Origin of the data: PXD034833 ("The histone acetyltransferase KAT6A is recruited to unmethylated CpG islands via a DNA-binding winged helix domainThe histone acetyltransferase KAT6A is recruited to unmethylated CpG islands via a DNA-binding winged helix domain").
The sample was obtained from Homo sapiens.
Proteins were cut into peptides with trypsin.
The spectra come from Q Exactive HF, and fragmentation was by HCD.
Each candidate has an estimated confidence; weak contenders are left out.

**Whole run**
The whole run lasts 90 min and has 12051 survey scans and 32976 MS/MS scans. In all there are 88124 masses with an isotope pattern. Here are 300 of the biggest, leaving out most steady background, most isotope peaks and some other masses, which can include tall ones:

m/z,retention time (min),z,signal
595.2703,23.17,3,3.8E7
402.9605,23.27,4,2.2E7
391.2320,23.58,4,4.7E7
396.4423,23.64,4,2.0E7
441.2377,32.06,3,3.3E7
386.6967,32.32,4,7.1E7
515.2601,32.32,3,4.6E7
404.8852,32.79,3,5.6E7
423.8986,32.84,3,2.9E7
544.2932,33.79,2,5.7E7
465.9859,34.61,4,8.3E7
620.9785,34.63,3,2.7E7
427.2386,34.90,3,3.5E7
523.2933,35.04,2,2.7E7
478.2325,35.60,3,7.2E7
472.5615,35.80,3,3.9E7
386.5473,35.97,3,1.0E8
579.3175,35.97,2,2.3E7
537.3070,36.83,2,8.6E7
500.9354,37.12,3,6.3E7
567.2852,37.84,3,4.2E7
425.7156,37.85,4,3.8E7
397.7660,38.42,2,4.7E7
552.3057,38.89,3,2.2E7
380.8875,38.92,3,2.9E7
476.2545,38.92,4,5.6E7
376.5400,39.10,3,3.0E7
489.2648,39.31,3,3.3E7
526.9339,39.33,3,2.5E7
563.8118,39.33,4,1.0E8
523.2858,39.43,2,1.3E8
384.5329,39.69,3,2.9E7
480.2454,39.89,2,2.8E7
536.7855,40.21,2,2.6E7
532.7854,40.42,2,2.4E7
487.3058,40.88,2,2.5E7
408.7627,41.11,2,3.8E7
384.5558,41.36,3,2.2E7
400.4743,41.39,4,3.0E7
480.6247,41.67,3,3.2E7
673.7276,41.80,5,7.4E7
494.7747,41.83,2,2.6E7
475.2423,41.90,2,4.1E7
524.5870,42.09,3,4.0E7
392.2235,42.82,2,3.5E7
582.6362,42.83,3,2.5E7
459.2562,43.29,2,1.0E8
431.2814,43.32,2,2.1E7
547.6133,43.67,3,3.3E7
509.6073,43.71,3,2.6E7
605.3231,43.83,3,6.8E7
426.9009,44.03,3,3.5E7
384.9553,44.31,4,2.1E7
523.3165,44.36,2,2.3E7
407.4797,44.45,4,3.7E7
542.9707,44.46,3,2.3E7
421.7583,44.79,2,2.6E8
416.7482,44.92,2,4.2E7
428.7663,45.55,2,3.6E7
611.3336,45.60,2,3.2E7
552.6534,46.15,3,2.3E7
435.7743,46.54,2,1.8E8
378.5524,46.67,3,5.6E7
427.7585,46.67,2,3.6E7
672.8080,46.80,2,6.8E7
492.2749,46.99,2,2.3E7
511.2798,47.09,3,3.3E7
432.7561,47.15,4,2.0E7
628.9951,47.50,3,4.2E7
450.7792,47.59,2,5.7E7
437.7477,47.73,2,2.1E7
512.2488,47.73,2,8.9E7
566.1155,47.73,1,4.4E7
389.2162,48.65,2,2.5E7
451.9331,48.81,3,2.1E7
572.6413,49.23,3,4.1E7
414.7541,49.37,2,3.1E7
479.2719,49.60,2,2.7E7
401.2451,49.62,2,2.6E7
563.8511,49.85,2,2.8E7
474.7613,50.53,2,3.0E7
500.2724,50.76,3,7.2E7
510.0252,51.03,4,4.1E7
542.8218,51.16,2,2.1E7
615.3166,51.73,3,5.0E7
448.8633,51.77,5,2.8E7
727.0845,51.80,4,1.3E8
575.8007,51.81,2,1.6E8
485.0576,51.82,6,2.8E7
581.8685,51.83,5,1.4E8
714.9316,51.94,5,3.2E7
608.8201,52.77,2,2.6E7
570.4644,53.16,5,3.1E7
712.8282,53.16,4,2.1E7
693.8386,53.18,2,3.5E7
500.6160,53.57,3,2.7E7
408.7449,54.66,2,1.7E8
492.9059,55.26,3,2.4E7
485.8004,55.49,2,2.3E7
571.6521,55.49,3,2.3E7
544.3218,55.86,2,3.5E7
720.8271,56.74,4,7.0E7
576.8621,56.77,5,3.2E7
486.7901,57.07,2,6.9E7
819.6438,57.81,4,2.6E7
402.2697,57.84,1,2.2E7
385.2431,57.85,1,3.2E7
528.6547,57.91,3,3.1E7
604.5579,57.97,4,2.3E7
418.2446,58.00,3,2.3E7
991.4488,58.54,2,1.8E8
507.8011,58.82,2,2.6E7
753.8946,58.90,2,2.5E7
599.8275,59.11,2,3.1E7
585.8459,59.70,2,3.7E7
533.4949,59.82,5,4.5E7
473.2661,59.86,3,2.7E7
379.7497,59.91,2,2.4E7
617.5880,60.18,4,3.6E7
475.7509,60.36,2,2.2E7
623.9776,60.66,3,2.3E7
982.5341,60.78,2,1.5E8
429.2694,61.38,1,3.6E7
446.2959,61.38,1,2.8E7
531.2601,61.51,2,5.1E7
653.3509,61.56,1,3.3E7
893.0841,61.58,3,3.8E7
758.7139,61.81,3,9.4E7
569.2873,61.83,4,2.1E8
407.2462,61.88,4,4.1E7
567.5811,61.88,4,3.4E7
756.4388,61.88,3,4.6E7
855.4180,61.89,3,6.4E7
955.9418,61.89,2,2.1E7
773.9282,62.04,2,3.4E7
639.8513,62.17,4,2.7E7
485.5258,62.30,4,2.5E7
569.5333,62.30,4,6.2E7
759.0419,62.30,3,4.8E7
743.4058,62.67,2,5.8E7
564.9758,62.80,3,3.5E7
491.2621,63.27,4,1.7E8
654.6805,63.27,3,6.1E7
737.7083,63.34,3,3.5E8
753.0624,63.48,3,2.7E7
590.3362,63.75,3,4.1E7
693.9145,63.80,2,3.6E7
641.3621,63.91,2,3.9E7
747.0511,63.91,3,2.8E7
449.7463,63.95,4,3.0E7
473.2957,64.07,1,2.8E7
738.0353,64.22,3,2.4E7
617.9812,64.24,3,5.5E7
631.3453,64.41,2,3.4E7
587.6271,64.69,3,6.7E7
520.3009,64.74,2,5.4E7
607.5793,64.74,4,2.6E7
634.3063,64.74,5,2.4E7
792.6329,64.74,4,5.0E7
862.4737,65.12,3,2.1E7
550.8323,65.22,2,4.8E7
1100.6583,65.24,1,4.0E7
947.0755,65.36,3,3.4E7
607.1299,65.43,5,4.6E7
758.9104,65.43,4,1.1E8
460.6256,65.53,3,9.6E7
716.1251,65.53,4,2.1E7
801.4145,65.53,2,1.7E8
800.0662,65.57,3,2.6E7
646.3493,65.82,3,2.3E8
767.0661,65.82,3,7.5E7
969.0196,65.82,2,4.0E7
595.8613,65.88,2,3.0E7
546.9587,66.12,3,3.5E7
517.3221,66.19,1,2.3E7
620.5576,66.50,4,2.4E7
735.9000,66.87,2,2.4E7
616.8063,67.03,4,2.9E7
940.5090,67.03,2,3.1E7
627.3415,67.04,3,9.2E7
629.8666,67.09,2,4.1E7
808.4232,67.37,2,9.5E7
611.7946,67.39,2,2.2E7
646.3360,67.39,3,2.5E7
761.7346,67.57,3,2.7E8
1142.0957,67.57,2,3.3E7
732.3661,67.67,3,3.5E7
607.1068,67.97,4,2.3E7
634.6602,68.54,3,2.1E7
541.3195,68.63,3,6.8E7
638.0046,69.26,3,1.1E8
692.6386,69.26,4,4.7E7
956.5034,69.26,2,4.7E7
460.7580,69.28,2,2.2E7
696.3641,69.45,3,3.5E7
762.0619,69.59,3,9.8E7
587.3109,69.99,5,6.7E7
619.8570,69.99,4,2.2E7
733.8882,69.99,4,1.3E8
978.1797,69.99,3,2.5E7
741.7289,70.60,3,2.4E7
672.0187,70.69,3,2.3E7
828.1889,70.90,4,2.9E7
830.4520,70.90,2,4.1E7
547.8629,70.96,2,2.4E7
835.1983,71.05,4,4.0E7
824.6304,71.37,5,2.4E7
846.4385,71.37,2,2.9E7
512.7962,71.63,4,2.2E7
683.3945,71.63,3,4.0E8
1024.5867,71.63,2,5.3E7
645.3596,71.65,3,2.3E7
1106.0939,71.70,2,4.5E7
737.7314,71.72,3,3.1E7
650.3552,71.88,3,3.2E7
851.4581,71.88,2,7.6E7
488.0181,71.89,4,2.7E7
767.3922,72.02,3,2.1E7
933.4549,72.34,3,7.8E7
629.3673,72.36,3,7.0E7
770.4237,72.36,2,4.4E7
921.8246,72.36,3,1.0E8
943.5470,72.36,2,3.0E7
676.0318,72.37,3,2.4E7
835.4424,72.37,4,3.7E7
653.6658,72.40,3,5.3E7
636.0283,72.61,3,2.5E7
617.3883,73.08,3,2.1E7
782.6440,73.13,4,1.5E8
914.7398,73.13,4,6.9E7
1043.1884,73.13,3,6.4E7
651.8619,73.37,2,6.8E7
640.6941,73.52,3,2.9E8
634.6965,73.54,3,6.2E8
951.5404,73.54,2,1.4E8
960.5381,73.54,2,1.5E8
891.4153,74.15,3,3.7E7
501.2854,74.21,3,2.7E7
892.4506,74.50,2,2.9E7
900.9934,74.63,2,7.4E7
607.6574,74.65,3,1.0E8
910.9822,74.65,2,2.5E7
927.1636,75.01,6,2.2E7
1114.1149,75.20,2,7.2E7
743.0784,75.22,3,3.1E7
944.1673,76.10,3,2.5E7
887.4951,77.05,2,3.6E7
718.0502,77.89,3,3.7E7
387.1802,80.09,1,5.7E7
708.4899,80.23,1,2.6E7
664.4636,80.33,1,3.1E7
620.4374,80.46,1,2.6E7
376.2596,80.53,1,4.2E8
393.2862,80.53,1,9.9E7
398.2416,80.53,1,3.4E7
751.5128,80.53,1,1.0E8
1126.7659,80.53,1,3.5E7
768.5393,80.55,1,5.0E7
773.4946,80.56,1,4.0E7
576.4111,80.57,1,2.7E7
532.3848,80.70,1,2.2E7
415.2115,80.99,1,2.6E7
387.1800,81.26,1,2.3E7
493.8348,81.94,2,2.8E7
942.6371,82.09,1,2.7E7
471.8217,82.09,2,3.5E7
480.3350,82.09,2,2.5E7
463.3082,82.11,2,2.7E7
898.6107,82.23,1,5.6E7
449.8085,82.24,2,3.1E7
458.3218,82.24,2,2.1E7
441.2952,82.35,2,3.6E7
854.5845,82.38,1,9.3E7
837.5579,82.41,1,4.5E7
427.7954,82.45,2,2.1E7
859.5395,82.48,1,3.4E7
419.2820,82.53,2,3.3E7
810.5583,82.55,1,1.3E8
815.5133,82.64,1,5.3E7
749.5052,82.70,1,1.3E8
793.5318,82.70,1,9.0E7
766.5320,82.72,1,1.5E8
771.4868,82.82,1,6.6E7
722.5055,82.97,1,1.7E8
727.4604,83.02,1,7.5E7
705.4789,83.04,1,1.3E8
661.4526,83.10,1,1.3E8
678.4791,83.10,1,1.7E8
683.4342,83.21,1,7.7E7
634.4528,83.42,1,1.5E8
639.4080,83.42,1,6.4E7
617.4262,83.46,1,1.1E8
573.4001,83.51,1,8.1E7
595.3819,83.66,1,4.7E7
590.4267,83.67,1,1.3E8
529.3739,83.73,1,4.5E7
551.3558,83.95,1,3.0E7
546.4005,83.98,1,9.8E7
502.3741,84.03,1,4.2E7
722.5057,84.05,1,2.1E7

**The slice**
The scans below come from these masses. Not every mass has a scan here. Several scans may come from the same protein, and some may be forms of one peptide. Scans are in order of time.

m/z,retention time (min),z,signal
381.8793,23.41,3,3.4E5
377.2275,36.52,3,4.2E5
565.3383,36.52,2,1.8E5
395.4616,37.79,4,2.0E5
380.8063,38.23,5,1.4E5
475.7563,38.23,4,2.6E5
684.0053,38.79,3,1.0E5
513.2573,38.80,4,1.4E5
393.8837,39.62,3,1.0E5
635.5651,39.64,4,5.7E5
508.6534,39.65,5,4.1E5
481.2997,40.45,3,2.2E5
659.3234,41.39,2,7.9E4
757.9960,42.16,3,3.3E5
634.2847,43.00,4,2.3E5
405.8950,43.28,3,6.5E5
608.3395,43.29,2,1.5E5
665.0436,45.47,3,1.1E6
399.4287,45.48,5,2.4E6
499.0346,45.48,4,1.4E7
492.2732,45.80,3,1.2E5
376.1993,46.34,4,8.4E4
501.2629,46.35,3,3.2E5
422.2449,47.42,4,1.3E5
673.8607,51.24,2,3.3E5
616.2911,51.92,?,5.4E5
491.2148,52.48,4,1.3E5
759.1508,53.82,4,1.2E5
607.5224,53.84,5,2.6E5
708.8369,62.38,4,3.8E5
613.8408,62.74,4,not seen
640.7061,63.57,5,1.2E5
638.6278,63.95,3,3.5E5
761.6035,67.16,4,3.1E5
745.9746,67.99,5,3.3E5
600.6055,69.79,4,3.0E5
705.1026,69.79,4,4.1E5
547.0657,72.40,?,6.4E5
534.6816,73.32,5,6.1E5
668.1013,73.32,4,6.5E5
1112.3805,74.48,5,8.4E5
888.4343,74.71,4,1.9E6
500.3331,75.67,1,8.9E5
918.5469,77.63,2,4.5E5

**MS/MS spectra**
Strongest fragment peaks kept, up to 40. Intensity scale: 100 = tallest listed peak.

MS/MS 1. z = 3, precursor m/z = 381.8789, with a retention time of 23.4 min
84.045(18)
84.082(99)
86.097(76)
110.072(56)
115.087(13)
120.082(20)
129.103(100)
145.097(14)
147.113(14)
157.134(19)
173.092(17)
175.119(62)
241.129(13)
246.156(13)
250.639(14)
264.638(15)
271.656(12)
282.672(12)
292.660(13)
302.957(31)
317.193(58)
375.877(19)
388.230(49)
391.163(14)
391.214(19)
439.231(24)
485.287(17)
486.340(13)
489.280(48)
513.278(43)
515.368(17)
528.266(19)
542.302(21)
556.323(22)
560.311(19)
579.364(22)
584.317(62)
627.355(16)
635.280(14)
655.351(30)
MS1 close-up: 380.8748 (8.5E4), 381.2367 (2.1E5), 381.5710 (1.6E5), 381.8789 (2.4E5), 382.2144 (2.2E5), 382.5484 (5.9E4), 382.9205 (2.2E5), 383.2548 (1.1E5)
Shortlist:
1) TRPSAAATAAAR (99%)
Source protein: Nucleolar MIF4G domain-containing protein 1 (NOM1, Q5C9Z4)
Fragment annotation: 175.119 [y_1], 241.129 [b_2-NH3], 246.156 [y_2], 271.656 [y_6-H2O^2], 292.660 [b_6^2], 317.193 [y_3], 375.877 [precursor-H2O^3], 388.230 [y_4], 489.280 [y_5], 513.278 [b_5], 542.302 [y_6-H2O], 556.323 [a_6], 560.311 [y_6], 584.317 [b_6], 627.355 [a_7], 655.351 [b_7]

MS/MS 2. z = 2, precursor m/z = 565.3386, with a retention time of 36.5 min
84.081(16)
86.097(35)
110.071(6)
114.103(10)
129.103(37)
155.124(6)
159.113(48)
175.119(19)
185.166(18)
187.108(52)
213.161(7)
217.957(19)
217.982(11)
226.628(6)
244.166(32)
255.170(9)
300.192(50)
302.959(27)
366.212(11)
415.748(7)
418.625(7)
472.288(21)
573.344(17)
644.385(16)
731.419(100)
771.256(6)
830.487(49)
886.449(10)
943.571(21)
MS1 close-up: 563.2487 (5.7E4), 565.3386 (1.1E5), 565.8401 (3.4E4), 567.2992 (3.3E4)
Shortlist:
1) SVLVSAGNVKR (99%)
Source protein: Cytoplasmic dynein 1 heavy chain 1 (DYNC1H1, Q14204)
Fragment annotation: 84.081 [immonium K-NH3], 86.097 [immonium L/I], 159.113 [a_2], 175.119 [y_1], 185.166 [internal VL-CO], 187.108 [b_2], 213.161 [internal VL], 300.192 [b_3], 366.212 [y_7^2], 415.748 [y_8^2], 472.288 [y_9^2], 573.344 [y_5], 644.385 [y_6], 731.419 [y_7], 830.487 [y_8], 943.571 [y_9]

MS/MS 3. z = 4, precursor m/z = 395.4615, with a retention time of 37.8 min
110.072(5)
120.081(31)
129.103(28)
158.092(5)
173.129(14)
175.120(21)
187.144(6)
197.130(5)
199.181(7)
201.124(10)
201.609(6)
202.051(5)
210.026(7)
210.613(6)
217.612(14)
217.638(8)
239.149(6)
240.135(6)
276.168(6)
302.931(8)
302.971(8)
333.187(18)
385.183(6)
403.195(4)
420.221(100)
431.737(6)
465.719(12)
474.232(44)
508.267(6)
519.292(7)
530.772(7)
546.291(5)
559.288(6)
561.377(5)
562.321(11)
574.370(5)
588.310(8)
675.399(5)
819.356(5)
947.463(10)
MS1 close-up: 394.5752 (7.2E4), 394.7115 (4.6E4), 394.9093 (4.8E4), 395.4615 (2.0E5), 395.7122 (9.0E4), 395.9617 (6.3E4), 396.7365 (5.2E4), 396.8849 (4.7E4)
Shortlist:
1) KQKEGNFDIVSGTR (90%)
Source protein: Dolichol-phosphate mannosyltransferase subunit 1 (DPM1, O60762)
Fragment annotation: 120.081 [immonium F], 158.092 [y_1-NH3], 175.120 [y_1], 201.609 [y_4-H2O^2], 210.613 [y_4^2], 239.149 [b_2-H2O], 240.135 [b_2-NH3], 276.168 [y_2], 333.187 [y_3], 403.195 [y_4-NH3], 420.221 [y_4], 465.719 [b_8-NH3^2], 474.232 [b_8^2], 519.292 [y_5], 530.772 [b_9^2], 947.463 [b_8]

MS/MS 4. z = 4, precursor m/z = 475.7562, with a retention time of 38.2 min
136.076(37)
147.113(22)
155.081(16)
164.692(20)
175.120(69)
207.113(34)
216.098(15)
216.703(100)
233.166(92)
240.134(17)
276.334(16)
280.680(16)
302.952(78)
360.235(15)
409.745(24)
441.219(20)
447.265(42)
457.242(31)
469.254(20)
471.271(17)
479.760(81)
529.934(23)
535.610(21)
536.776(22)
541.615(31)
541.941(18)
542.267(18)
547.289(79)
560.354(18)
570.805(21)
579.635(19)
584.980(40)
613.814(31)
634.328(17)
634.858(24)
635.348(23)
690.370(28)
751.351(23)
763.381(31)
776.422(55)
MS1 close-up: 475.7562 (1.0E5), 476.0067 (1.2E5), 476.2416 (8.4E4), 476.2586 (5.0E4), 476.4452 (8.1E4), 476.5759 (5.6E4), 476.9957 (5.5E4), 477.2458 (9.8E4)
Shortlist:
1) FLNEQKNLHSEISGKR (99%)
Source protein: Desmoplakin (DSP, P15924)
Fragment annotation: 175.120 [y_1], 233.166 [a_2], 280.680 [y_5^2], 360.235 [y_3], 447.265 [y_4], 457.242 [y_8^2], 547.289 [y_14^3], 560.354 [y_5], 570.805 [y_10^2], 584.980 [y_15^3], 634.858 [y_11^2], 690.370 [y_12-NH3^2], 776.422 [y_7]

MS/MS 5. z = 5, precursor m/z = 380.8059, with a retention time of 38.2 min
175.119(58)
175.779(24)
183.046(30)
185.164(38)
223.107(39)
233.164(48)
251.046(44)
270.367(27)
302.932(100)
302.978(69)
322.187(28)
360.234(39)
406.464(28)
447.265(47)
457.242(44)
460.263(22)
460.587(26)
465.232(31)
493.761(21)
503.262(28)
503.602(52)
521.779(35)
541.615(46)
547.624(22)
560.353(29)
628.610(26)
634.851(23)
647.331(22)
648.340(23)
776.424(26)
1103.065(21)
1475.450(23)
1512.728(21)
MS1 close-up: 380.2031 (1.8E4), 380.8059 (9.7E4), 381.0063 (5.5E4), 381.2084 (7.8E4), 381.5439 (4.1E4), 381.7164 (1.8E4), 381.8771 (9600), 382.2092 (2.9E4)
Same neutral mass as scan 4, at another charge and at about the same time. Recurring here: scan 4's y_1, y_3, y_4, y_5, y_7, y_8^2 and y_11^2.
Shortlist:
1) FLNEQKNLHSEISGKR (90%)
Source protein: Desmoplakin (DSP, P15924)
Fragment annotation: 175.119 [y_1], 233.164 [a_2], 360.234 [y_3], 447.265 [y_4], 457.242 [y_8^2], 560.353 [y_5], 634.851 [y_11^2], 776.424 [y_7]

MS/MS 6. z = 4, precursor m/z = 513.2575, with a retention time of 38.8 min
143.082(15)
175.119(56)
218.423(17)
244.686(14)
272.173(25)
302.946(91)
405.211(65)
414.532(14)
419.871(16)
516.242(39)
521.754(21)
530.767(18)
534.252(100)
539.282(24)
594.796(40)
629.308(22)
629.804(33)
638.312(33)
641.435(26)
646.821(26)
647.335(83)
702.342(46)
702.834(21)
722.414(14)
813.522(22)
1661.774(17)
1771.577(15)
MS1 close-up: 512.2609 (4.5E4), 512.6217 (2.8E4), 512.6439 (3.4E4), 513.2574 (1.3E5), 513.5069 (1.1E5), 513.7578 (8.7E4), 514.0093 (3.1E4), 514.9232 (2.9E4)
Shortlist:
1) KLEDSTRETQSQLETER (90%)
Source protein: Desmoplakin (DSP, P15924)
Fragment annotation: 175.119 [y_1], 405.211 [y_3], 516.242 [y_4-H2O], 530.767 [b_9^2], 534.252 [y_4], 594.796 [b_10^2], 629.308 [b_11-H2O^2], 629.804 [b_11-NH3^2], 638.312 [b_11^2], 647.335 [y_5], 702.342 [b_12^2], 1661.774 [y_14-H2O]

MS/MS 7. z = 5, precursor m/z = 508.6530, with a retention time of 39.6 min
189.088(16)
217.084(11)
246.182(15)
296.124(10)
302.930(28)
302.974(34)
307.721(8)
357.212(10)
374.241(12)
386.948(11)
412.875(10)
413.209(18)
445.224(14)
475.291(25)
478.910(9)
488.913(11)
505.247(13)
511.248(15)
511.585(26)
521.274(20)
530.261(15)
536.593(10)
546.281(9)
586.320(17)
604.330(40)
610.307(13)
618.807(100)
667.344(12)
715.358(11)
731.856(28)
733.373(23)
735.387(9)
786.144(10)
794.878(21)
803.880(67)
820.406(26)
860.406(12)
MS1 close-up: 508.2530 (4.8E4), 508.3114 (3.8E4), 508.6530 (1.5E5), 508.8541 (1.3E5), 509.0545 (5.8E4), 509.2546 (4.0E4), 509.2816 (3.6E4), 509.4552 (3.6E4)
Shortlist:
1) GSKDHNIRAQEPESGLSEETQVK (90%)
Source protein: DNA-dependent protein kinase catalytic subunit (PRKDC, P78527)
Fragment annotation: 189.088 [internal ES-CO], 217.084 [internal ES], 246.182 [y_2], 357.212 [y_3-NH3], 374.241 [y_3], 412.875 [b_11^3], 445.224 [b_12^3], 475.291 [y_4], 505.247 [precursor-NH3^5], 586.320 [y_5-H2O], 604.330 [y_5], 618.807 [b_11^2], 715.358 [y_6-H2O], 731.856 [b_13^2], 733.373 [y_6], 794.878 [b_15-H2O^2], 803.880 [b_15^2], 820.406 [y_7]

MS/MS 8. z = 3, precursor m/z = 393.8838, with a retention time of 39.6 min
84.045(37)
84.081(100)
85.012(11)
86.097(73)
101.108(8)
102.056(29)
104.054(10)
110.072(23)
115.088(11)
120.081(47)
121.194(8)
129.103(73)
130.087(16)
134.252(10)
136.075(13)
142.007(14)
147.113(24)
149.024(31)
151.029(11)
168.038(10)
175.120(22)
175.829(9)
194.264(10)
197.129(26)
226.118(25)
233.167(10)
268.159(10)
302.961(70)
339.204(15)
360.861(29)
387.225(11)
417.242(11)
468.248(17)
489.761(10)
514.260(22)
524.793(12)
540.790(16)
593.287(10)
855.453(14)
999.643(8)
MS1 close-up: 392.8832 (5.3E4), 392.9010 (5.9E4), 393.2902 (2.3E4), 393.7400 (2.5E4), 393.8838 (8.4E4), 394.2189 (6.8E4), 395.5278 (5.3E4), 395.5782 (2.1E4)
Shortlist:
1) VPQIEVETHK (85%)
Source protein: Cytoplasmic dynein 1 heavy chain 1 (DYNC1H1, Q14204)
Fragment annotation: 84.045 [immonium E-H2O], 84.081 [immonium K-NH3], 86.097 [immonium L/I], 101.108 [immonium K], 102.056 [immonium E], 110.072 [immonium H], 129.103 [y_1-H2O], 130.087 [y_1-NH3], 147.113 [y_1], 197.129 [b_2], 339.204 [internal PQI], 360.861 [y_9^3], 468.248 [internal PQIE], 514.260 [y_4], 540.790 [y_9^2], 855.453 [y_7]

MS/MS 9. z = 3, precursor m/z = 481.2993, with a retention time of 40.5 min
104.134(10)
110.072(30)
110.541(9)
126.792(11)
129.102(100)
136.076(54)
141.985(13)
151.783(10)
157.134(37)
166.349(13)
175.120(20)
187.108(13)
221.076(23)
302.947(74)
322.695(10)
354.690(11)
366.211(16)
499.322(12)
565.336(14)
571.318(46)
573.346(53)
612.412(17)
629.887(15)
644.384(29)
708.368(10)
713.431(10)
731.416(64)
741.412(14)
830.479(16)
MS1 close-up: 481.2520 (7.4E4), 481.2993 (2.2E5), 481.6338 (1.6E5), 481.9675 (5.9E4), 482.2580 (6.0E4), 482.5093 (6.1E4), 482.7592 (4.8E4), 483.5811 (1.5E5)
Relative to scan 2, the neutral mass is about 312.21 Da heavier. Recurring here: scan 2's y_1, y_5, y_6, y_7, y_7^2 and y_8. Shifted by that mass: that scan's b_2 to 499.322 (b_5 here), b_3 to 612.412 (b_6 here).
Shortlist:
1) ALKSVLVSAGNVKR (99%)
Source protein: Cytoplasmic dynein 1 heavy chain 1 (DYNC1H1, Q14204)
Fragment annotation: 157.134 [a_2], 175.120 [y_1], 322.695 [y_6^2], 366.211 [y_7^2], 499.322 [b_5], 565.336 [y_11^2], 573.346 [y_5], 612.412 [b_6], 644.384 [y_6], 731.416 [y_7], 830.479 [y_8]

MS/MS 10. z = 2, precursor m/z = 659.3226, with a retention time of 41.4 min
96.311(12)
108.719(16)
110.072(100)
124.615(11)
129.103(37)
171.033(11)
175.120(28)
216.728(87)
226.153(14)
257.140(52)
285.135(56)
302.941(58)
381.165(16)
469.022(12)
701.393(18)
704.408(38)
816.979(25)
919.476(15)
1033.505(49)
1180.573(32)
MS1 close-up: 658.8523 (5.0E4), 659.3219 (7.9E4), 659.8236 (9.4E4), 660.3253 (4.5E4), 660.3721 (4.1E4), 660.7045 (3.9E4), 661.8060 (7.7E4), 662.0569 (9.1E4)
Shortlist:
1) HFNSMSGPATLR (90%)
Source protein: Acyl-coenzyme A thioesterase 9, mitochondrial (ACOT9, Q9Y305)
Fragment annotation: 110.072 [immonium H], 175.120 [y_1], 257.140 [a_2], 285.135 [b_2], 381.165 [b_3-H2O], 701.393 [y_7], 919.476 [y_9], 1033.505 [y_10], 1180.573 [y_11]

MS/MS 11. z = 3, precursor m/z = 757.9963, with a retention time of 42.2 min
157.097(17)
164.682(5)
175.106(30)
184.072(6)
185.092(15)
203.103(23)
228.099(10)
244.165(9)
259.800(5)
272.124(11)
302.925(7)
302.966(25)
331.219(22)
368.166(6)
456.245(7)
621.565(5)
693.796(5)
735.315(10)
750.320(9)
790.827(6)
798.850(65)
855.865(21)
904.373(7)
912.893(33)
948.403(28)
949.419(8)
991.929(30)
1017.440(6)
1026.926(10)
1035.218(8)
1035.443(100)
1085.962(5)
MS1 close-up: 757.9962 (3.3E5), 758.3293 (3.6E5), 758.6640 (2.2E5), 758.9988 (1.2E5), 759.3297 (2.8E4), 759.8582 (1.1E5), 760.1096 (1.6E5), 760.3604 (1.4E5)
Shortlist:
1) TTSSANNPNLMYQDEC(cam)DRR (99%)
Source protein: Probable ATP-dependent RNA helicase DDX17 (DDX17, Q92841)
Fragment annotation: 175.106 [a_2], 185.092 [b_2-H2O], 203.103 [b_2], 272.124 [b_3-H2O], 331.219 [y_2], 368.166 [y_5^2], 735.315 [y_5], 750.320 [y_11^2], 798.850 [y_12^2], 855.865 [y_13^2], 904.373 [y_14-NH3^2], 912.893 [y_14^2], 948.403 [y_15^2], 991.929 [y_16^2], 1026.926 [y_17-NH3^2], 1035.443 [y_17^2], 1085.962 [y_18^2]

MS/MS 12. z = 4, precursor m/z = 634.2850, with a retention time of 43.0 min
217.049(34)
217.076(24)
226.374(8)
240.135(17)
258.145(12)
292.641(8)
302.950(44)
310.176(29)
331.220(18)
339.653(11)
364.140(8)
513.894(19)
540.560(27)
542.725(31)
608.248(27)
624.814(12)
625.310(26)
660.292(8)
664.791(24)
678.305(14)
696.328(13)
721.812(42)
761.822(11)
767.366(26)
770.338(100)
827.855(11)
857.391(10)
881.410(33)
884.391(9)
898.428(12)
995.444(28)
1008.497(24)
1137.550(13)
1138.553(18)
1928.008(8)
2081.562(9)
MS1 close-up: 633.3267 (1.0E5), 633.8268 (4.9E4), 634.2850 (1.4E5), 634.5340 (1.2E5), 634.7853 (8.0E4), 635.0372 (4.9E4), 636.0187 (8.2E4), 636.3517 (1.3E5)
Shortlist:
1) YRTTSSANNPNLMYQDECDRR (99%)
Source protein: Probable ATP-dependent RNA helicase DDX17 (DDX17, Q92841)
Fragment annotation: 331.220 [y_2], 339.653 [y_5^2], 513.894 [y_12^3], 542.725 [y_8^2], 608.248 [y_9^2], 660.292 [y_5-H2O], 664.791 [y_10^2], 678.305 [y_5], 696.328 [b_6], 721.812 [y_11^2], 761.822 [y_12-NH3^2], 767.366 [b_7], 770.338 [y_12^2], 881.410 [b_8], 884.391 [y_14^2], 995.444 [b_9]

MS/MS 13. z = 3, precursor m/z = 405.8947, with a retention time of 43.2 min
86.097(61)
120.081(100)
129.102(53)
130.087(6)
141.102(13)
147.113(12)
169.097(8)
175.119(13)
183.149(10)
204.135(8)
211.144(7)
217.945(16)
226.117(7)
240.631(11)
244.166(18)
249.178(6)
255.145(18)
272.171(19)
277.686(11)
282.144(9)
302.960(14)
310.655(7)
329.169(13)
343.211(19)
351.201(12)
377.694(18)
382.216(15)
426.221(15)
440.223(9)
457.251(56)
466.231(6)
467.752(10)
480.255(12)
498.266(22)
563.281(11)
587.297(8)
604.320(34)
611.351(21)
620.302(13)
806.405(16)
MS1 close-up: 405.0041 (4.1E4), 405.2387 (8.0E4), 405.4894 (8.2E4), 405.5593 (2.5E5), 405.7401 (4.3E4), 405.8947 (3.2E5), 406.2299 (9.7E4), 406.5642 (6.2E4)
Shortlist:
1) APLKSVGPDFGK (99%)
Source protein: DNA-dependent protein kinase catalytic subunit (PRKDC, P78527)
Fragment annotation: 86.097 [immonium L/I], 120.081 [immonium F], 129.102 [y_1-H2O], 130.087 [y_1-NH3], 141.102 [a_2], 147.113 [y_1], 169.097 [b_2], 183.149 [internal PL-CO], 204.135 [y_2], 211.144 [internal PL], 282.144 [y_5^2], 310.655 [y_6^2], 351.201 [y_3], 382.216 [y_11^3], 466.231 [y_4], 467.752 [y_9^2], 498.266 [b_10-NH3^2], 563.281 [y_5], 620.302 [y_6], 806.405 [y_8]

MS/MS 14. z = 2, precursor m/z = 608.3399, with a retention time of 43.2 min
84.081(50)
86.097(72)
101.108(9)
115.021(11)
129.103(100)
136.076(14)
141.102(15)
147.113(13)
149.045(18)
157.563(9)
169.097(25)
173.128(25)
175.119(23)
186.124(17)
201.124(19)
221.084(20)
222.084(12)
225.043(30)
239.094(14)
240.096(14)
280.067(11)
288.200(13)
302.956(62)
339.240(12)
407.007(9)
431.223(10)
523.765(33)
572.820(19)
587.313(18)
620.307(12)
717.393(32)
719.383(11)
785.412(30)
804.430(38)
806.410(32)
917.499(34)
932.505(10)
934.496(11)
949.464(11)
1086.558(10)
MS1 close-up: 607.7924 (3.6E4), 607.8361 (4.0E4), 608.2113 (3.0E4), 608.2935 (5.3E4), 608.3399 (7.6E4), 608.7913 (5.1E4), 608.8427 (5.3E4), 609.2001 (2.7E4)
The same neutral mass as scan 13, in a different charge state and at about the same time. The peaks in common include that scan's b_2, y_1, y_6 and y_8.
Shortlist:
1) APLKSVGPDFGK (99%)
Source protein: DNA-dependent protein kinase catalytic subunit (PRKDC, P78527)
Fragment annotation: 84.081 [immonium K-NH3], 86.097 [immonium L/I], 101.108 [immonium K], 129.103 [y_1-H2O], 141.102 [a_2], 147.113 [y_1], 169.097 [b_2], 186.124 [y_2-H2O], 339.240 [internal PLK], 572.820 [y_11^2], 620.307 [y_6], 719.383 [y_7], 806.410 [y_8], 934.496 [y_9]

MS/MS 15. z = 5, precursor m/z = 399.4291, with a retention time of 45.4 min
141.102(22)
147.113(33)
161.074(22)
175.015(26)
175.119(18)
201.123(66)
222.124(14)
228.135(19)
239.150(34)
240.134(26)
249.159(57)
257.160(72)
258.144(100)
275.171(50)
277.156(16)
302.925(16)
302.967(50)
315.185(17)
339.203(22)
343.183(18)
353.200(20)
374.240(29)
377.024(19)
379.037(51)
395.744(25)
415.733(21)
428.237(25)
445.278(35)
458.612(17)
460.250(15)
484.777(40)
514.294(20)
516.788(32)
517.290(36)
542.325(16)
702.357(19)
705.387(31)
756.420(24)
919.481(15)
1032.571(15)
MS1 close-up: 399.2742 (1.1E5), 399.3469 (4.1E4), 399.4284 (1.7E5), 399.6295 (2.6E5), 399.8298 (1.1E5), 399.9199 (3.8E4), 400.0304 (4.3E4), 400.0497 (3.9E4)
Shortlist:
1) IYKKGDIVDIKGMGTVQK (90%)
Source protein: Large ribosomal subunit protein eL21 (RPL21, P46778)
Fragment annotation: 147.113 [y_1], 249.159 [a_2], 257.160 [y_2-H2O], 258.144 [y_2-NH3], 275.171 [y_2], 277.156 [b_2], 353.200 [b_6^2], 374.240 [y_3], 415.733 [y_8-H2O^2], 514.294 [y_5-H2O], 516.788 [b_9^2], 517.290 [b_9^2 13C], 702.357 [y_7-H2O], 705.387 [b_6], 1032.571 [b_9]

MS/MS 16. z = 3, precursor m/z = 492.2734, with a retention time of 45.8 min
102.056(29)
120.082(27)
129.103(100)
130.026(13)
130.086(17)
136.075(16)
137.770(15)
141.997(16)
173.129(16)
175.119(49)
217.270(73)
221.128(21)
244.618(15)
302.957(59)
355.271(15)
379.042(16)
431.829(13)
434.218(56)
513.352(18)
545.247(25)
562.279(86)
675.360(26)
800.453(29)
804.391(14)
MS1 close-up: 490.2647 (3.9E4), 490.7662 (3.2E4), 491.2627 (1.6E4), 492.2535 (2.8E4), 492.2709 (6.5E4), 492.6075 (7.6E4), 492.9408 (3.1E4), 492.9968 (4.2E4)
Shortlist:
1) KLLTSQELQMQR (99%)
Source protein: Probable helicase senataxin (SETX, Q7Z333)
Fragment annotation: 102.056 [immonium E], 175.119 [y_1], 355.271 [b_3], 434.218 [y_3], 545.247 [y_4-NH3], 562.279 [y_4], 675.360 [y_5], 800.453 [b_7]

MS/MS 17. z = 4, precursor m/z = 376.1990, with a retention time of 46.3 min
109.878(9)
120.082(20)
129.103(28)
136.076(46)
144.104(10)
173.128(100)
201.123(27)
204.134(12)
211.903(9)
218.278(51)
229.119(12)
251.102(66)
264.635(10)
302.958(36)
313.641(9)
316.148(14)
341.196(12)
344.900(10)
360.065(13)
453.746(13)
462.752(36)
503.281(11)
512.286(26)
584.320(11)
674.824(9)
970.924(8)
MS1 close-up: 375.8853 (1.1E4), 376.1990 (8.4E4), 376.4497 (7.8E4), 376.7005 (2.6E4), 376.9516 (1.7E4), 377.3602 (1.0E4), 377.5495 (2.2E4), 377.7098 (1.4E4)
Shortlist:
1) SLDYVAQLRDHGK (99%)
Source protein: Probable helicase senataxin (SETX, Q7Z333)
Fragment annotation: 129.103 [y_1-H2O], 136.076 [immonium Y], 173.128 [a_2], 201.123 [b_2], 204.134 [y_2], 229.119 [internal LD], 316.148 [b_3], 341.196 [y_3], 453.746 [y_8-H2O^2], 462.752 [y_8^2], 503.281 [y_9-H2O^2], 512.286 [y_9^2]

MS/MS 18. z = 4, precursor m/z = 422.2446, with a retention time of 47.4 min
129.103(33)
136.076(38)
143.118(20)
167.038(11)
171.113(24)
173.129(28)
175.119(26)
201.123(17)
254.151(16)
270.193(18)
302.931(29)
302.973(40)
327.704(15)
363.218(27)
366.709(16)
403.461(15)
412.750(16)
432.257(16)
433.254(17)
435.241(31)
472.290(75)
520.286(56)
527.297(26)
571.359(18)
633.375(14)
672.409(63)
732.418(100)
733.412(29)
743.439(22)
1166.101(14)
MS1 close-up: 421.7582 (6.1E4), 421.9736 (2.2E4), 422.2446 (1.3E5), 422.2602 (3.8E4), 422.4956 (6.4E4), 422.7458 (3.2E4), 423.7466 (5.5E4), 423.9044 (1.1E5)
Shortlist:
1) RLYSLALHPNAFKR (99%)
Source protein: DNA-dependent protein kinase catalytic subunit (PRKDC, P78527)
Fragment annotation: 136.076 [immonium Y], 175.119 [y_1], 270.193 [b_2], 366.709 [y_6^2], 433.254 [b_3], 435.241 [y_7^2], 520.286 [b_4], 527.297 [y_9^2], 633.375 [b_5], 732.418 [y_6]

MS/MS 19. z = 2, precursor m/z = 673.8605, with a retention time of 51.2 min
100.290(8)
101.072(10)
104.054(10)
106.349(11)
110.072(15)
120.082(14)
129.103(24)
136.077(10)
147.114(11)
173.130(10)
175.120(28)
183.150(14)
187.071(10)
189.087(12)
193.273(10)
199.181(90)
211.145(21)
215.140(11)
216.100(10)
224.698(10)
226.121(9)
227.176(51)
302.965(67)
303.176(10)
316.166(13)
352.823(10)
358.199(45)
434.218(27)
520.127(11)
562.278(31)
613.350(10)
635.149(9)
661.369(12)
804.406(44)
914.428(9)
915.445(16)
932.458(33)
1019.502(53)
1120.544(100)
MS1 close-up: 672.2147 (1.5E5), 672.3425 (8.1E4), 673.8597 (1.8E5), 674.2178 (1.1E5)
Relative to scan 16, the neutral mass is about 128.09 Da lighter. Recurring here: scan 16's y_1, y_3 and y_4. Shifted by that mass: scan 16's b_3 to 227.176 (b_2 here).
Shortlist:
1) LLTSQELQMQR (99%)
Source protein: Probable helicase senataxin (SETX, Q7Z333)
Fragment annotation: 101.072 [immonium Q], 104.054 [immonium M], 175.120 [y_1], 189.087 [internal TS], 199.181 [a_2], 215.140 [internal LT], 216.100 [internal SQ], 227.176 [b_2], 303.176 [y_2], 434.218 [y_3], 562.278 [y_4], 804.406 [y_6], 915.445 [y_7-NH3], 932.458 [y_7], 1019.502 [y_8], 1120.544 [y_9]

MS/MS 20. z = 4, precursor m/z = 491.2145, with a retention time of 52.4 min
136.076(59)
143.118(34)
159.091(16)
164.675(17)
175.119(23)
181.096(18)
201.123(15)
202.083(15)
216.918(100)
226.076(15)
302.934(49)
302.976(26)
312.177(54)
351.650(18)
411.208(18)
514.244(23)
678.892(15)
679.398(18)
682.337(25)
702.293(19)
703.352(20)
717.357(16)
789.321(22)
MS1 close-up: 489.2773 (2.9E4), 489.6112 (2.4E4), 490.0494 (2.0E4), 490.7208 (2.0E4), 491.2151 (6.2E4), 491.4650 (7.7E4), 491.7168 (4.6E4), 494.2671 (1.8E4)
Shortlist:
1) FGRDLNYC(cam)FSGMSDHR (90%)
Source protein: Heterogeneous nuclear ribonucleoprotein H (HNRNPH1, P31943) (or a close relative)
Fragment annotation: 136.076 [immonium Y], 175.119 [y_1], 312.177 [y_2], 351.650 [y_6^2], 514.244 [y_4], 702.293 [y_6], 703.352 [b_6], 789.321 [y_7]

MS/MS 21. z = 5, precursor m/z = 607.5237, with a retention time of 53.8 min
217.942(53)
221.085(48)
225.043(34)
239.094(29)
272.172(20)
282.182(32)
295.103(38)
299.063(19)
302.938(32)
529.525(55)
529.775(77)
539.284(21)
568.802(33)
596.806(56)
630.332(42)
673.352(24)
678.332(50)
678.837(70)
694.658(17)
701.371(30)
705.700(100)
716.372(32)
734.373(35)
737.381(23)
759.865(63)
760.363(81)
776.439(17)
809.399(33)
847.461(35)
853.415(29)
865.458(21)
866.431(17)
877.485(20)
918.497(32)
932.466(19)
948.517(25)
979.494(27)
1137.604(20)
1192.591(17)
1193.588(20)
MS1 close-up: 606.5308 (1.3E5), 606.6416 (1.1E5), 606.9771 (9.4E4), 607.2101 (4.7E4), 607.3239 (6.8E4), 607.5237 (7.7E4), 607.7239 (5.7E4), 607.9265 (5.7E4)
Shortlist:
1) SLTHPPTIAPEGSRPQGGLPSSKLDSGFAK isolated at M+1 (90%)
Source protein: Probable helicase senataxin (SETX, Q7Z333)
Fragment annotation: 282.182 [internal IAP], 568.802 [y_11^2], 630.332 [y_19^3], 673.352 [y_20^3], 705.700 [y_21^3], 716.372 [b_7-H2O], 734.373 [b_7], 737.381 [y_7], 847.461 [b_8], 865.458 [y_26^3], 918.497 [b_9]

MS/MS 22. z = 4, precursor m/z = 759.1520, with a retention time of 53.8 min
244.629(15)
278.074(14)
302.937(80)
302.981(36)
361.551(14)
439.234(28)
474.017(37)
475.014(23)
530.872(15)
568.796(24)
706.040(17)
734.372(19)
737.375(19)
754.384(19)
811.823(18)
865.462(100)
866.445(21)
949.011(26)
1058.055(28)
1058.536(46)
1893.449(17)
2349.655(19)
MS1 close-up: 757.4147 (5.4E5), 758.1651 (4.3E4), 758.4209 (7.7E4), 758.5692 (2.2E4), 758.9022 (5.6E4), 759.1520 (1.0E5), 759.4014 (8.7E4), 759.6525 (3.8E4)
Shortlist:
1) SLTHPPTIAPEGSRPQGGLPSSKLDSGFAK isolated at M+1 (55%)
Source protein: Probable helicase senataxin (SETX, Q7Z333), if the peptide is right
Fragment annotation: 439.234 [b_4], 568.796 [y_11^2], 734.372 [b_7], 737.375 [y_7], 754.384 [precursor-H2O^4], 865.462 [y_8], 949.011 [b_19^2], 1058.055 [y_21^2]

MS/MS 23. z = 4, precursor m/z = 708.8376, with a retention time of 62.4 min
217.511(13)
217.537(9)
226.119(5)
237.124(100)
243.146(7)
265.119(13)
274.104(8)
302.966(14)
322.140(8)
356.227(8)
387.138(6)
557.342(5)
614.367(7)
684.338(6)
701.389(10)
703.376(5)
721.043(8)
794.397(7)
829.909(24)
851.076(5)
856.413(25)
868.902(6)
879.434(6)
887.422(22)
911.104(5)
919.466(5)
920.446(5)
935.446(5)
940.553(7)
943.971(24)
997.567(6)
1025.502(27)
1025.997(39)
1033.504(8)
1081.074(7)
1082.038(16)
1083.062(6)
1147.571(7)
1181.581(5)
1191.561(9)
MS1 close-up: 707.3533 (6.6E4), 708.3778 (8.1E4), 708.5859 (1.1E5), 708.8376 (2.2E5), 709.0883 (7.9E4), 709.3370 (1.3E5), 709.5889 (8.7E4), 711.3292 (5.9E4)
Shortlist:
1) TYGESMLYLDGQRHFNSMSGPATLR isolated at M+1 (99%)
Source protein: Acyl-coenzyme A thioesterase 9, mitochondrial (ACOT9, Q9Y305)
Fragment annotation: 226.119 [internal GPA], 237.124 [a_2], 265.119 [b_2], 274.104 [internal GES], 322.140 [b_3], 557.342 [y_5], 614.367 [y_6], 701.389 [y_7], 794.397 [y_21^3], 829.909 [y_15^2], 856.413 [y_23^3], 887.422 [y_16^2], 919.466 [y_9], 935.446 [y_17-NH3^2], 943.971 [y_17^2], 1025.502 [y_18^2], 1025.997 [y_18^2 13C], 1033.504 [y_10], 1082.038 [y_19^2], 1147.571 [y_20^2]

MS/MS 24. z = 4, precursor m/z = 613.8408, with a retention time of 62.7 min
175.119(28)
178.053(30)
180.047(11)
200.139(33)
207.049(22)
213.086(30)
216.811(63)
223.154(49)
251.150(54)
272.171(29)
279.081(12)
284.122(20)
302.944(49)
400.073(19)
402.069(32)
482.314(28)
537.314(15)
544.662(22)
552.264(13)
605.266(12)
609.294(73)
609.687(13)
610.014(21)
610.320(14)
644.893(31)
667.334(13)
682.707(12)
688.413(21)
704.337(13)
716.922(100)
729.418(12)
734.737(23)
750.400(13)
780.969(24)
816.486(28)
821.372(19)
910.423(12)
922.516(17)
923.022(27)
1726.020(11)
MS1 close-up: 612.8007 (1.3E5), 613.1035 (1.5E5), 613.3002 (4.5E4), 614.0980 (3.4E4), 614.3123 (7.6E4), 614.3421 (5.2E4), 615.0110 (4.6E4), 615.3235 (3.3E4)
Shortlist:
1) HLGVSDPDAKGSPIDVLHGLIRR (90%)
Source protein: Isoform 3 of Protein Wiz (WIZ, O95785-3)
Fragment annotation: 175.119 [y_1], 200.139 [internal AK], 213.086 [internal DP], 223.154 [a_2], 251.150 [b_2], 284.122 [internal PDA], 482.314 [y_8^2], 544.662 [y_15^3], 609.294 [b_6], 644.893 [y_11^2], 682.707 [y_19^3], 688.413 [y_12^2], 716.922 [y_13^2], 734.737 [y_21^3], 780.969 [y_14^2], 816.486 [y_15^2], 821.372 [b_8]

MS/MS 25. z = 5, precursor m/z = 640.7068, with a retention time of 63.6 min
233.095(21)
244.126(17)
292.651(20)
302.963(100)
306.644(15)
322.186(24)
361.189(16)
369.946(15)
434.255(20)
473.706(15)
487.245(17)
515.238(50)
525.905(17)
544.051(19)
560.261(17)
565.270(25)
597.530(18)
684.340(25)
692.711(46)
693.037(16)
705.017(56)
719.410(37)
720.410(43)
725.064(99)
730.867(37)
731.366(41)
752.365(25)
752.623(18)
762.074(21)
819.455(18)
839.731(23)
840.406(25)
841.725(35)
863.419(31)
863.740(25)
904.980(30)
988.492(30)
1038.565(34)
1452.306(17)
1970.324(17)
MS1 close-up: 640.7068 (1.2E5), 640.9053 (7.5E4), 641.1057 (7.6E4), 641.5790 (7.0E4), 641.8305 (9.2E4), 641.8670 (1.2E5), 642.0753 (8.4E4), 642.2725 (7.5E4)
Shortlist:
1) RDGWPAMC(cam)IHGDKSQPERDWVLNEFR (90%)
Source protein: Probable ATP-dependent RNA helicase DDX17 (DDX17, Q92841)
Fragment annotation: 306.644 [b_5^2], 322.186 [y_2], 487.245 [a_4], 515.238 [b_4], 565.270 [y_4], 705.017 [y_17^3], 730.867 [y_11^2], 731.366 [y_11^2 13C], 839.731 [y_20^3], 863.419 [y_21^3], 988.492 [y_16^2]

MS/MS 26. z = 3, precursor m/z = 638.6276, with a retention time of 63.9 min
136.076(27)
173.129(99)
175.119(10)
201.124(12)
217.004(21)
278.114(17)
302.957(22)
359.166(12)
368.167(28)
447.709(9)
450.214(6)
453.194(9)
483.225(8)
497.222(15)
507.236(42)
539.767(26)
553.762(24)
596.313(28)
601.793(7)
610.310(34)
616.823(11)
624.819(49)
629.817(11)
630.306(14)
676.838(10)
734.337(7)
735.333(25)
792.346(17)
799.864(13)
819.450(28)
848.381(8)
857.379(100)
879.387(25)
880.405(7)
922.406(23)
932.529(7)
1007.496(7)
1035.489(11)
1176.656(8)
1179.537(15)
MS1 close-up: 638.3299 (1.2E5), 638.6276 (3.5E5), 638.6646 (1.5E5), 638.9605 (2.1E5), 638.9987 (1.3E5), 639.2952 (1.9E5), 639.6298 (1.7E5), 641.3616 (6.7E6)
Shortlist:
1) SIDMDRGFLSGPMGSGMR (99%)
Source protein: Myelin expression factor 2 (MYEF2, Q9P2K5)
Fragment annotation: 173.129 [a_2], 175.119 [y_1], 201.124 [b_2], 359.166 [y_7-H2O^2], 368.167 [y_7^2], 450.214 [y_4], 453.194 [b_8-NH3^2], 507.236 [y_5], 676.838 [y_13^2], 734.337 [y_14^2], 735.333 [y_7], 792.346 [y_8], 799.864 [y_15^2], 848.381 [y_16-H2O^2], 857.379 [y_16^2], 879.387 [y_9], 922.406 [b_8], 1007.496 [a_9], 1035.489 [b_9], 1179.537 [b_11]

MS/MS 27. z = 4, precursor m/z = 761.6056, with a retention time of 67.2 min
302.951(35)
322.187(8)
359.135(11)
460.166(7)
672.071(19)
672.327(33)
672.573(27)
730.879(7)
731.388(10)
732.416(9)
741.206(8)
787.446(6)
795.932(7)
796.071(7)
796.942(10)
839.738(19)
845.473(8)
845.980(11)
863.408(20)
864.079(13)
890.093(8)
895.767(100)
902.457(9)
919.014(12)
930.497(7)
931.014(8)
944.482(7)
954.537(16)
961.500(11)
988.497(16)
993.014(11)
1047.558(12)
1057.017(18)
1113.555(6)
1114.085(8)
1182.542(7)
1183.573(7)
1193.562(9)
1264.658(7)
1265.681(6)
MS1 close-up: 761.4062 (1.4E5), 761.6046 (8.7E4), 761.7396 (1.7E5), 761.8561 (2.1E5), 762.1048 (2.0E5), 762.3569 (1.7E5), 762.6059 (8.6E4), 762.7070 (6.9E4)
Relative to scan 25, this peptide measures about 156.10 Da lighter. Shared peaks include scan 25's y_2, y_11^2, y_16^2, y_20^3 and y_21^3. Shifted by that mass: scan 25's b_4 to 359.135 (b_3 here).
Shortlist:
1) DGWPAMC(cam)IHGDKSQPERDWVLNEFR (90%)
Source protein: Probable ATP-dependent RNA helicase DDX17 (DDX17, Q92841)
Fragment annotation: 322.187 [y_2], 359.135 [b_3], 460.166 [internal PAMC(cam)], 672.071 [y_22^4], 672.327 [y_22^4 13C], 672.573 [y_22^4 13C2], 730.879 [y_11^2], 839.738 [y_20^3], 863.408 [y_21^3], 895.767 [y_22^3], 902.457 [y_14^2], 988.497 [y_16^2], 1057.017 [y_17^2], 1113.555 [y_18^2], 1193.562 [y_19^2]

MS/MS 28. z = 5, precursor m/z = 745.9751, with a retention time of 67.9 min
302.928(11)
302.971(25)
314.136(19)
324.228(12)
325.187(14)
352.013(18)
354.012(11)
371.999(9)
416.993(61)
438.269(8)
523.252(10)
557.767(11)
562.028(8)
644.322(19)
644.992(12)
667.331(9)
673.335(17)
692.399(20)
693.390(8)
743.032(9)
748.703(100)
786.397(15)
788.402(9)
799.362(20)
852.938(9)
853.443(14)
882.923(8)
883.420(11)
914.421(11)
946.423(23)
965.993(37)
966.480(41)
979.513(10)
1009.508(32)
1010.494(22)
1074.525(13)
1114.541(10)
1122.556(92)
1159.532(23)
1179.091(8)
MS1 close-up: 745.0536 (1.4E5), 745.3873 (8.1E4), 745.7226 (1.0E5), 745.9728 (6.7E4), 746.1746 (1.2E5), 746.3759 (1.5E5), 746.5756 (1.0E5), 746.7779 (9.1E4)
Shortlist:
1) DSENKGPAFVNPLIPESPEEEELFRQGELNKGR (90%)
Source protein: Acyl-coenzyme A thioesterase 9, mitochondrial (ACOT9, Q9Y305)
Fragment annotation: 314.136 [internal PES], 324.228 [internal PLI], 325.187 [internal NPL], 438.269 [internal NPLI], 523.252 [b_10^2], 644.322 [y_16^3], 673.335 [y_17^3], 748.703 [y_19^3], 786.397 [y_20^3], 788.402 [y_13^2], 799.362 [b_8], 852.938 [y_14^2], 853.443 [y_14^2 13C], 946.423 [b_9], 965.993 [y_16^2], 1009.508 [y_17^2], 1122.556 [y_19^2], 1159.532 [b_11], 1179.091 [y_20^2]

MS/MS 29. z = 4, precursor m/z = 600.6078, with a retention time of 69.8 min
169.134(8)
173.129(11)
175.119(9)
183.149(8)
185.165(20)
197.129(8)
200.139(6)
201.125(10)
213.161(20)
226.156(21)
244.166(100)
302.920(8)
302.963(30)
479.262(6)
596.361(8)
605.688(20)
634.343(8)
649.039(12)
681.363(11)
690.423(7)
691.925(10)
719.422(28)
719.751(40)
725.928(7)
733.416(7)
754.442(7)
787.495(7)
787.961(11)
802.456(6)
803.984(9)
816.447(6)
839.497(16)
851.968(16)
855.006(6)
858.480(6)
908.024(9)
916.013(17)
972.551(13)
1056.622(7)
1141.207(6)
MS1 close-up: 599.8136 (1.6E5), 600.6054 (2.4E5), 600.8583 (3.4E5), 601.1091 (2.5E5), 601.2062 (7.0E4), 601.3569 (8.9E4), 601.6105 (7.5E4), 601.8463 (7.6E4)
Shortlist:
1) VLLKALERLEGVEGVAHIIDPK (90%)
Source protein: Cytoplasmic dynein 1 heavy chain 1 (DYNC1H1, Q14204)
Fragment annotation: 185.165 [a_2], 200.139 [internal KA], 213.161 [b_2], 226.156 [y_2-H2O], 244.166 [y_2], 479.262 [internal HIID], 605.688 [b_17^3], 719.422 [b_20^3], 719.751 [b_20^3 13C], 725.928 [b_13^2], 754.442 [b_14^2], 803.984 [b_15^2], 839.497 [b_16^2], 908.024 [b_17^2]

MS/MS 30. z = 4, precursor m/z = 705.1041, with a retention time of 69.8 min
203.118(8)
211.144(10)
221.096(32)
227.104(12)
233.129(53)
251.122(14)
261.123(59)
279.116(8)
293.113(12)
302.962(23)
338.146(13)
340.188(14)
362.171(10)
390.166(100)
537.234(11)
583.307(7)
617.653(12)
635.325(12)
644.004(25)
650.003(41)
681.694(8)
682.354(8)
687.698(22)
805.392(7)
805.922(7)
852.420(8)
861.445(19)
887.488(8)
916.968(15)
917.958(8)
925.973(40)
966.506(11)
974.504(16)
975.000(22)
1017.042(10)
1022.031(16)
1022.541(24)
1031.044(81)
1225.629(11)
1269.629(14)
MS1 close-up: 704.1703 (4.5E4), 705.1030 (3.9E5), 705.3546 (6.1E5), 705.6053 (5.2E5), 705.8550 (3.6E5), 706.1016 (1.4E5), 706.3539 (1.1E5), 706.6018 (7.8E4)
Shortlist:
1) EAHFVRTNGKEPELLEPIPYEFMA (90%)
Source protein: Large ribosomal subunit protein eL21 (RPL21, P46778)
Fragment annotation: 211.144 [internal PI], 221.096 [y_2], 227.104 [internal EP], 233.129 [internal PY-CO], 251.122 [internal FM-CO], 261.123 [internal PY], 279.116 [internal FM], 293.113 [internal YE], 338.146 [b_3], 340.188 [internal PEL], 390.166 [internal PYE], 537.234 [internal PYEF], 617.653 [b_16^3], 635.325 [b_11^2], 650.003 [b_17^3], 687.698 [b_18^3], 861.445 [b_15^2], 916.968 [b_16-H2O^2], 925.973 [b_16^2], 974.504 [b_17^2], 975.000 [b_17^2 13C], 1022.031 [b_18-H2O^2], 1022.541 [b_18-H2O^2 13C], 1031.044 [b_18^2], 1225.629 [b_21^2], 1269.629 [b_11]

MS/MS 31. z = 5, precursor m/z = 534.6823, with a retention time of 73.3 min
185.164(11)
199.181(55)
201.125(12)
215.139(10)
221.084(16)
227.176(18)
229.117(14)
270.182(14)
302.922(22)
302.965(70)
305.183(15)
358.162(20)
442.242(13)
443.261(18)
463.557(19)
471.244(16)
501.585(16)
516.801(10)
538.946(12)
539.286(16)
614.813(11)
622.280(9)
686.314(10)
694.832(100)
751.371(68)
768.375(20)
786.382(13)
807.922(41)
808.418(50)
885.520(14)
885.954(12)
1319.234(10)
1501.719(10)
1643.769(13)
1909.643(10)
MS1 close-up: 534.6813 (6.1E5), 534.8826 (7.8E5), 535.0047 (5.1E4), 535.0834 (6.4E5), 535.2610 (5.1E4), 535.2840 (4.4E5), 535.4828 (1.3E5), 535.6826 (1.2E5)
Shortlist:
1) ILEDLDSLGVLIC(cam)YMHNKIHSAK (90%)
Source protein: Acyl-coenzyme A thioesterase 9, mitochondrial (ACOT9, Q9Y305)
Fragment annotation: 199.181 [a_2], 201.125 [y_2-NH3], 227.176 [b_2], 229.117 [internal DL], 270.182 [internal LGV], 305.183 [y_3], 358.162 [internal LED], 442.242 [y_4], 463.557 [y_11^3], 471.244 [b_4], 538.946 [y_13^3], 539.286 [y_13^3 13C], 614.813 [y_10^2], 686.314 [y_11-NH3^2], 694.832 [y_11^2], 751.371 [y_12^2], 768.375 [b_7-H2O], 786.382 [b_7], 807.922 [y_13^2], 808.418 [y_13^2 13C], 885.954 [y_15^2], 1501.719 [y_12]

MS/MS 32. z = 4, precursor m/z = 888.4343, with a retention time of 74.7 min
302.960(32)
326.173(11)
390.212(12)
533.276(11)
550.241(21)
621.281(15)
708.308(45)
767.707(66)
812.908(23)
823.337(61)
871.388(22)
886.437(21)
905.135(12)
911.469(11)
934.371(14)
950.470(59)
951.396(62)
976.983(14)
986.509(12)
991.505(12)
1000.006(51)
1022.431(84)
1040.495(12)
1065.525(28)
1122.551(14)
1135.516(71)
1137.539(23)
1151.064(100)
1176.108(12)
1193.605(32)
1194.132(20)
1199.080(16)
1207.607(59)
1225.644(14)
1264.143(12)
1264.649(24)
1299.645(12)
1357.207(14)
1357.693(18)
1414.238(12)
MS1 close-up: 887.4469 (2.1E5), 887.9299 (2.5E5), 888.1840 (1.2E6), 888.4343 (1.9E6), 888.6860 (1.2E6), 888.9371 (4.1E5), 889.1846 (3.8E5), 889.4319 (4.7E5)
Shortlist:
1) GGEDLRQDQRVEQLFQVMNGILAQDSAC(cam)SQR isolated at M+2 (99%)
Source protein: DNA-dependent protein kinase catalytic subunit (PRKDC, P78527)
Fragment annotation: 390.212 [y_3], 550.241 [y_4], 621.281 [y_5], 708.308 [y_6], 767.707 [b_20^3], 812.908 [b_14^2], 823.337 [y_7], 871.388 [b_8], 886.437 [b_15^2], 934.371 [y_8-NH3], 950.470 [b_16^2], 951.396 [y_8], 991.505 [b_17-NH3^2], 1000.006 [b_17^2], 1022.431 [y_9], 1065.525 [b_18^2], 1122.551 [b_19^2], 1135.516 [y_10], 1137.539 [b_10-H2O], 1151.064 [b_20^2], 1199.080 [b_21-NH3^2], 1207.607 [b_21^2], 1264.143 [b_22^2], 1264.649 [b_22^2 13C], 1299.645 [b_23^2]

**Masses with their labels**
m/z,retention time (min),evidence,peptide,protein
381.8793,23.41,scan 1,TRPSAAATAAAR,NOM1
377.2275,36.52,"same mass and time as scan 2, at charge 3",SVLVSAGNVKR,DYNC1H1
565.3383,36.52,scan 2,SVLVSAGNVKR,DYNC1H1
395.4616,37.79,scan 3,KQKEGNFDIVSGTR,DPM1
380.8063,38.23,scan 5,FLNEQKNLHSEISGKR,DSP
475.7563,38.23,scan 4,FLNEQKNLHSEISGKR,DSP
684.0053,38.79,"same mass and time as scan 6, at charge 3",KLEDSTRETQSQLETER,DSP
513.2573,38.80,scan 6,KLEDSTRETQSQLETER,DSP
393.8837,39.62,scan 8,VPQIEVETHK,DYNC1H1
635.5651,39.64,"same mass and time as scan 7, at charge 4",GSKDHNIRAQEPESGLSEETQVK,PRKDC
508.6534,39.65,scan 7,GSKDHNIRAQEPESGLSEETQVK,PRKDC
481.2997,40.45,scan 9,ALKSVLVSAGNVKR,DYNC1H1
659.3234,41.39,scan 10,HFNSMSGPATLR,ACOT9
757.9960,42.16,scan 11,TTSSANNPNLMYQDEC(cam)DRR,DDX17
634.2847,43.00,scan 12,YRTTSSANNPNLMYQDECDRR,DDX17
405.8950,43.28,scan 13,APLKSVGPDFGK,PRKDC
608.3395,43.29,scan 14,APLKSVGPDFGK,PRKDC
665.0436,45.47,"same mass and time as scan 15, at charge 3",IYKKGDIVDIKGMGTVQK,RPL21
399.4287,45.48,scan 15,IYKKGDIVDIKGMGTVQK,RPL21
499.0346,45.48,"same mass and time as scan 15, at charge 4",IYKKGDIVDIKGMGTVQK,RPL21
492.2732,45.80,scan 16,KLLTSQELQMQR,SETX
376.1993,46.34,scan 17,SLDYVAQLRDHGK,SETX
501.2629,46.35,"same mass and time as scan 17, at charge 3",SLDYVAQLRDHGK,SETX
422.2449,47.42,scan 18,RLYSLALHPNAFKR,PRKDC
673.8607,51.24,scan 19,LLTSQELQMQR,SETX
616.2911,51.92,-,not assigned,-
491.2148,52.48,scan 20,FGRDLNYC(cam)FSGMSDHR,HNRNPH1 (or a close relative)
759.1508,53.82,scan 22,SLTHPPTIAPEGSRPQGGLPSSKLDSGFAK isolated at M+1 (uncertain),"SETX, if the peptide is right"
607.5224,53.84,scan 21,SLTHPPTIAPEGSRPQGGLPSSKLDSGFAK isolated at M+1,SETX
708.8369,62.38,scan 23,TYGESMLYLDGQRHFNSMSGPATLR isolated at M+1,ACOT9
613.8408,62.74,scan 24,HLGVSDPDAKGSPIDVLHGLIRR,WIZ
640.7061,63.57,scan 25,RDGWPAMC(cam)IHGDKSQPERDWVLNEFR,DDX17
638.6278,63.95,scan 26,SIDMDRGFLSGPMGSGMR,MYEF2
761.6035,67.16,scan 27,DGWPAMC(cam)IHGDKSQPERDWVLNEFR,DDX17
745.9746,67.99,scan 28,DSENKGPAFVNPLIPESPEEEELFRQGELNKGR,ACOT9
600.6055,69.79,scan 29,VLLKALERLEGVEGVAHIIDPK,DYNC1H1
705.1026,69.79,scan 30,EAHFVRTNGKEPELLEPIPYEFMA,RPL21
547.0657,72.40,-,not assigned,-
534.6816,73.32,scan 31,ILEDLDSLGVLIC(cam)YMHNKIHSAK,ACOT9
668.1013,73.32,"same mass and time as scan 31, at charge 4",ILEDLDSLGVLIC(cam)YMHNKIHSAK,ACOT9
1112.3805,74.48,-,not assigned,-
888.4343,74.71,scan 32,GGEDLRQDQRVEQLFQVMNGILAQDSAC(cam)SQR isolated at M+2,PRKDC
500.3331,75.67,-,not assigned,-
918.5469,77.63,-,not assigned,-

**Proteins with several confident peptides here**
- Scans 2, 8, 9 and 29: 4 peptides of Cytoplasmic dynein 1 heavy chain 1 (DYNC1H1, Q14204). These scans cover residues 2092-2105, 2236-2257 and 2552-2561 of its 4646 residues.
- Scans 4, 5 and 6: 2 peptides of Desmoplakin (DSP, P15924). These scans cover residues 926-941 and 1916-1932 of its 2871 residues.
- Scans 7, 13, 14, 18 and 32: 4 peptides of DNA-dependent protein kinase catalytic subunit (PRKDC, P78527). These scans cover residues 1062-1075, 2691-2702, 3754-3784 and 4083-4105 of its 4128 residues.
- Scans 10, 23, 28 and 31: 4 peptides of Acyl-coenzyme A thioesterase 9, mitochondrial (ACOT9, Q9Y305). These scans cover residues 116-138, 207-239 and 408-432 of its 439 residues.
- Scans 11, 12, 25 and 27: 4 peptides of Probable ATP-dependent RNA helicase DDX17 (DDX17, Q92841). These scans cover residues 440-465 and 567-587 of its 729 residues.
- Scans 15 and 30: 2 peptides of Large ribosomal subunit protein eL21 (RPL21, P46778). These scans cover residues 33-50 and 137-160 of its 160 residues.
- Scans 16, 17, 19 and 21: 4 peptides of Probable helicase senataxin (SETX, Q7Z333). These scans cover residues 1303-1315, 1341-1352 and 2472-2501 of its 2677 residues. Scan 22 may belong here too.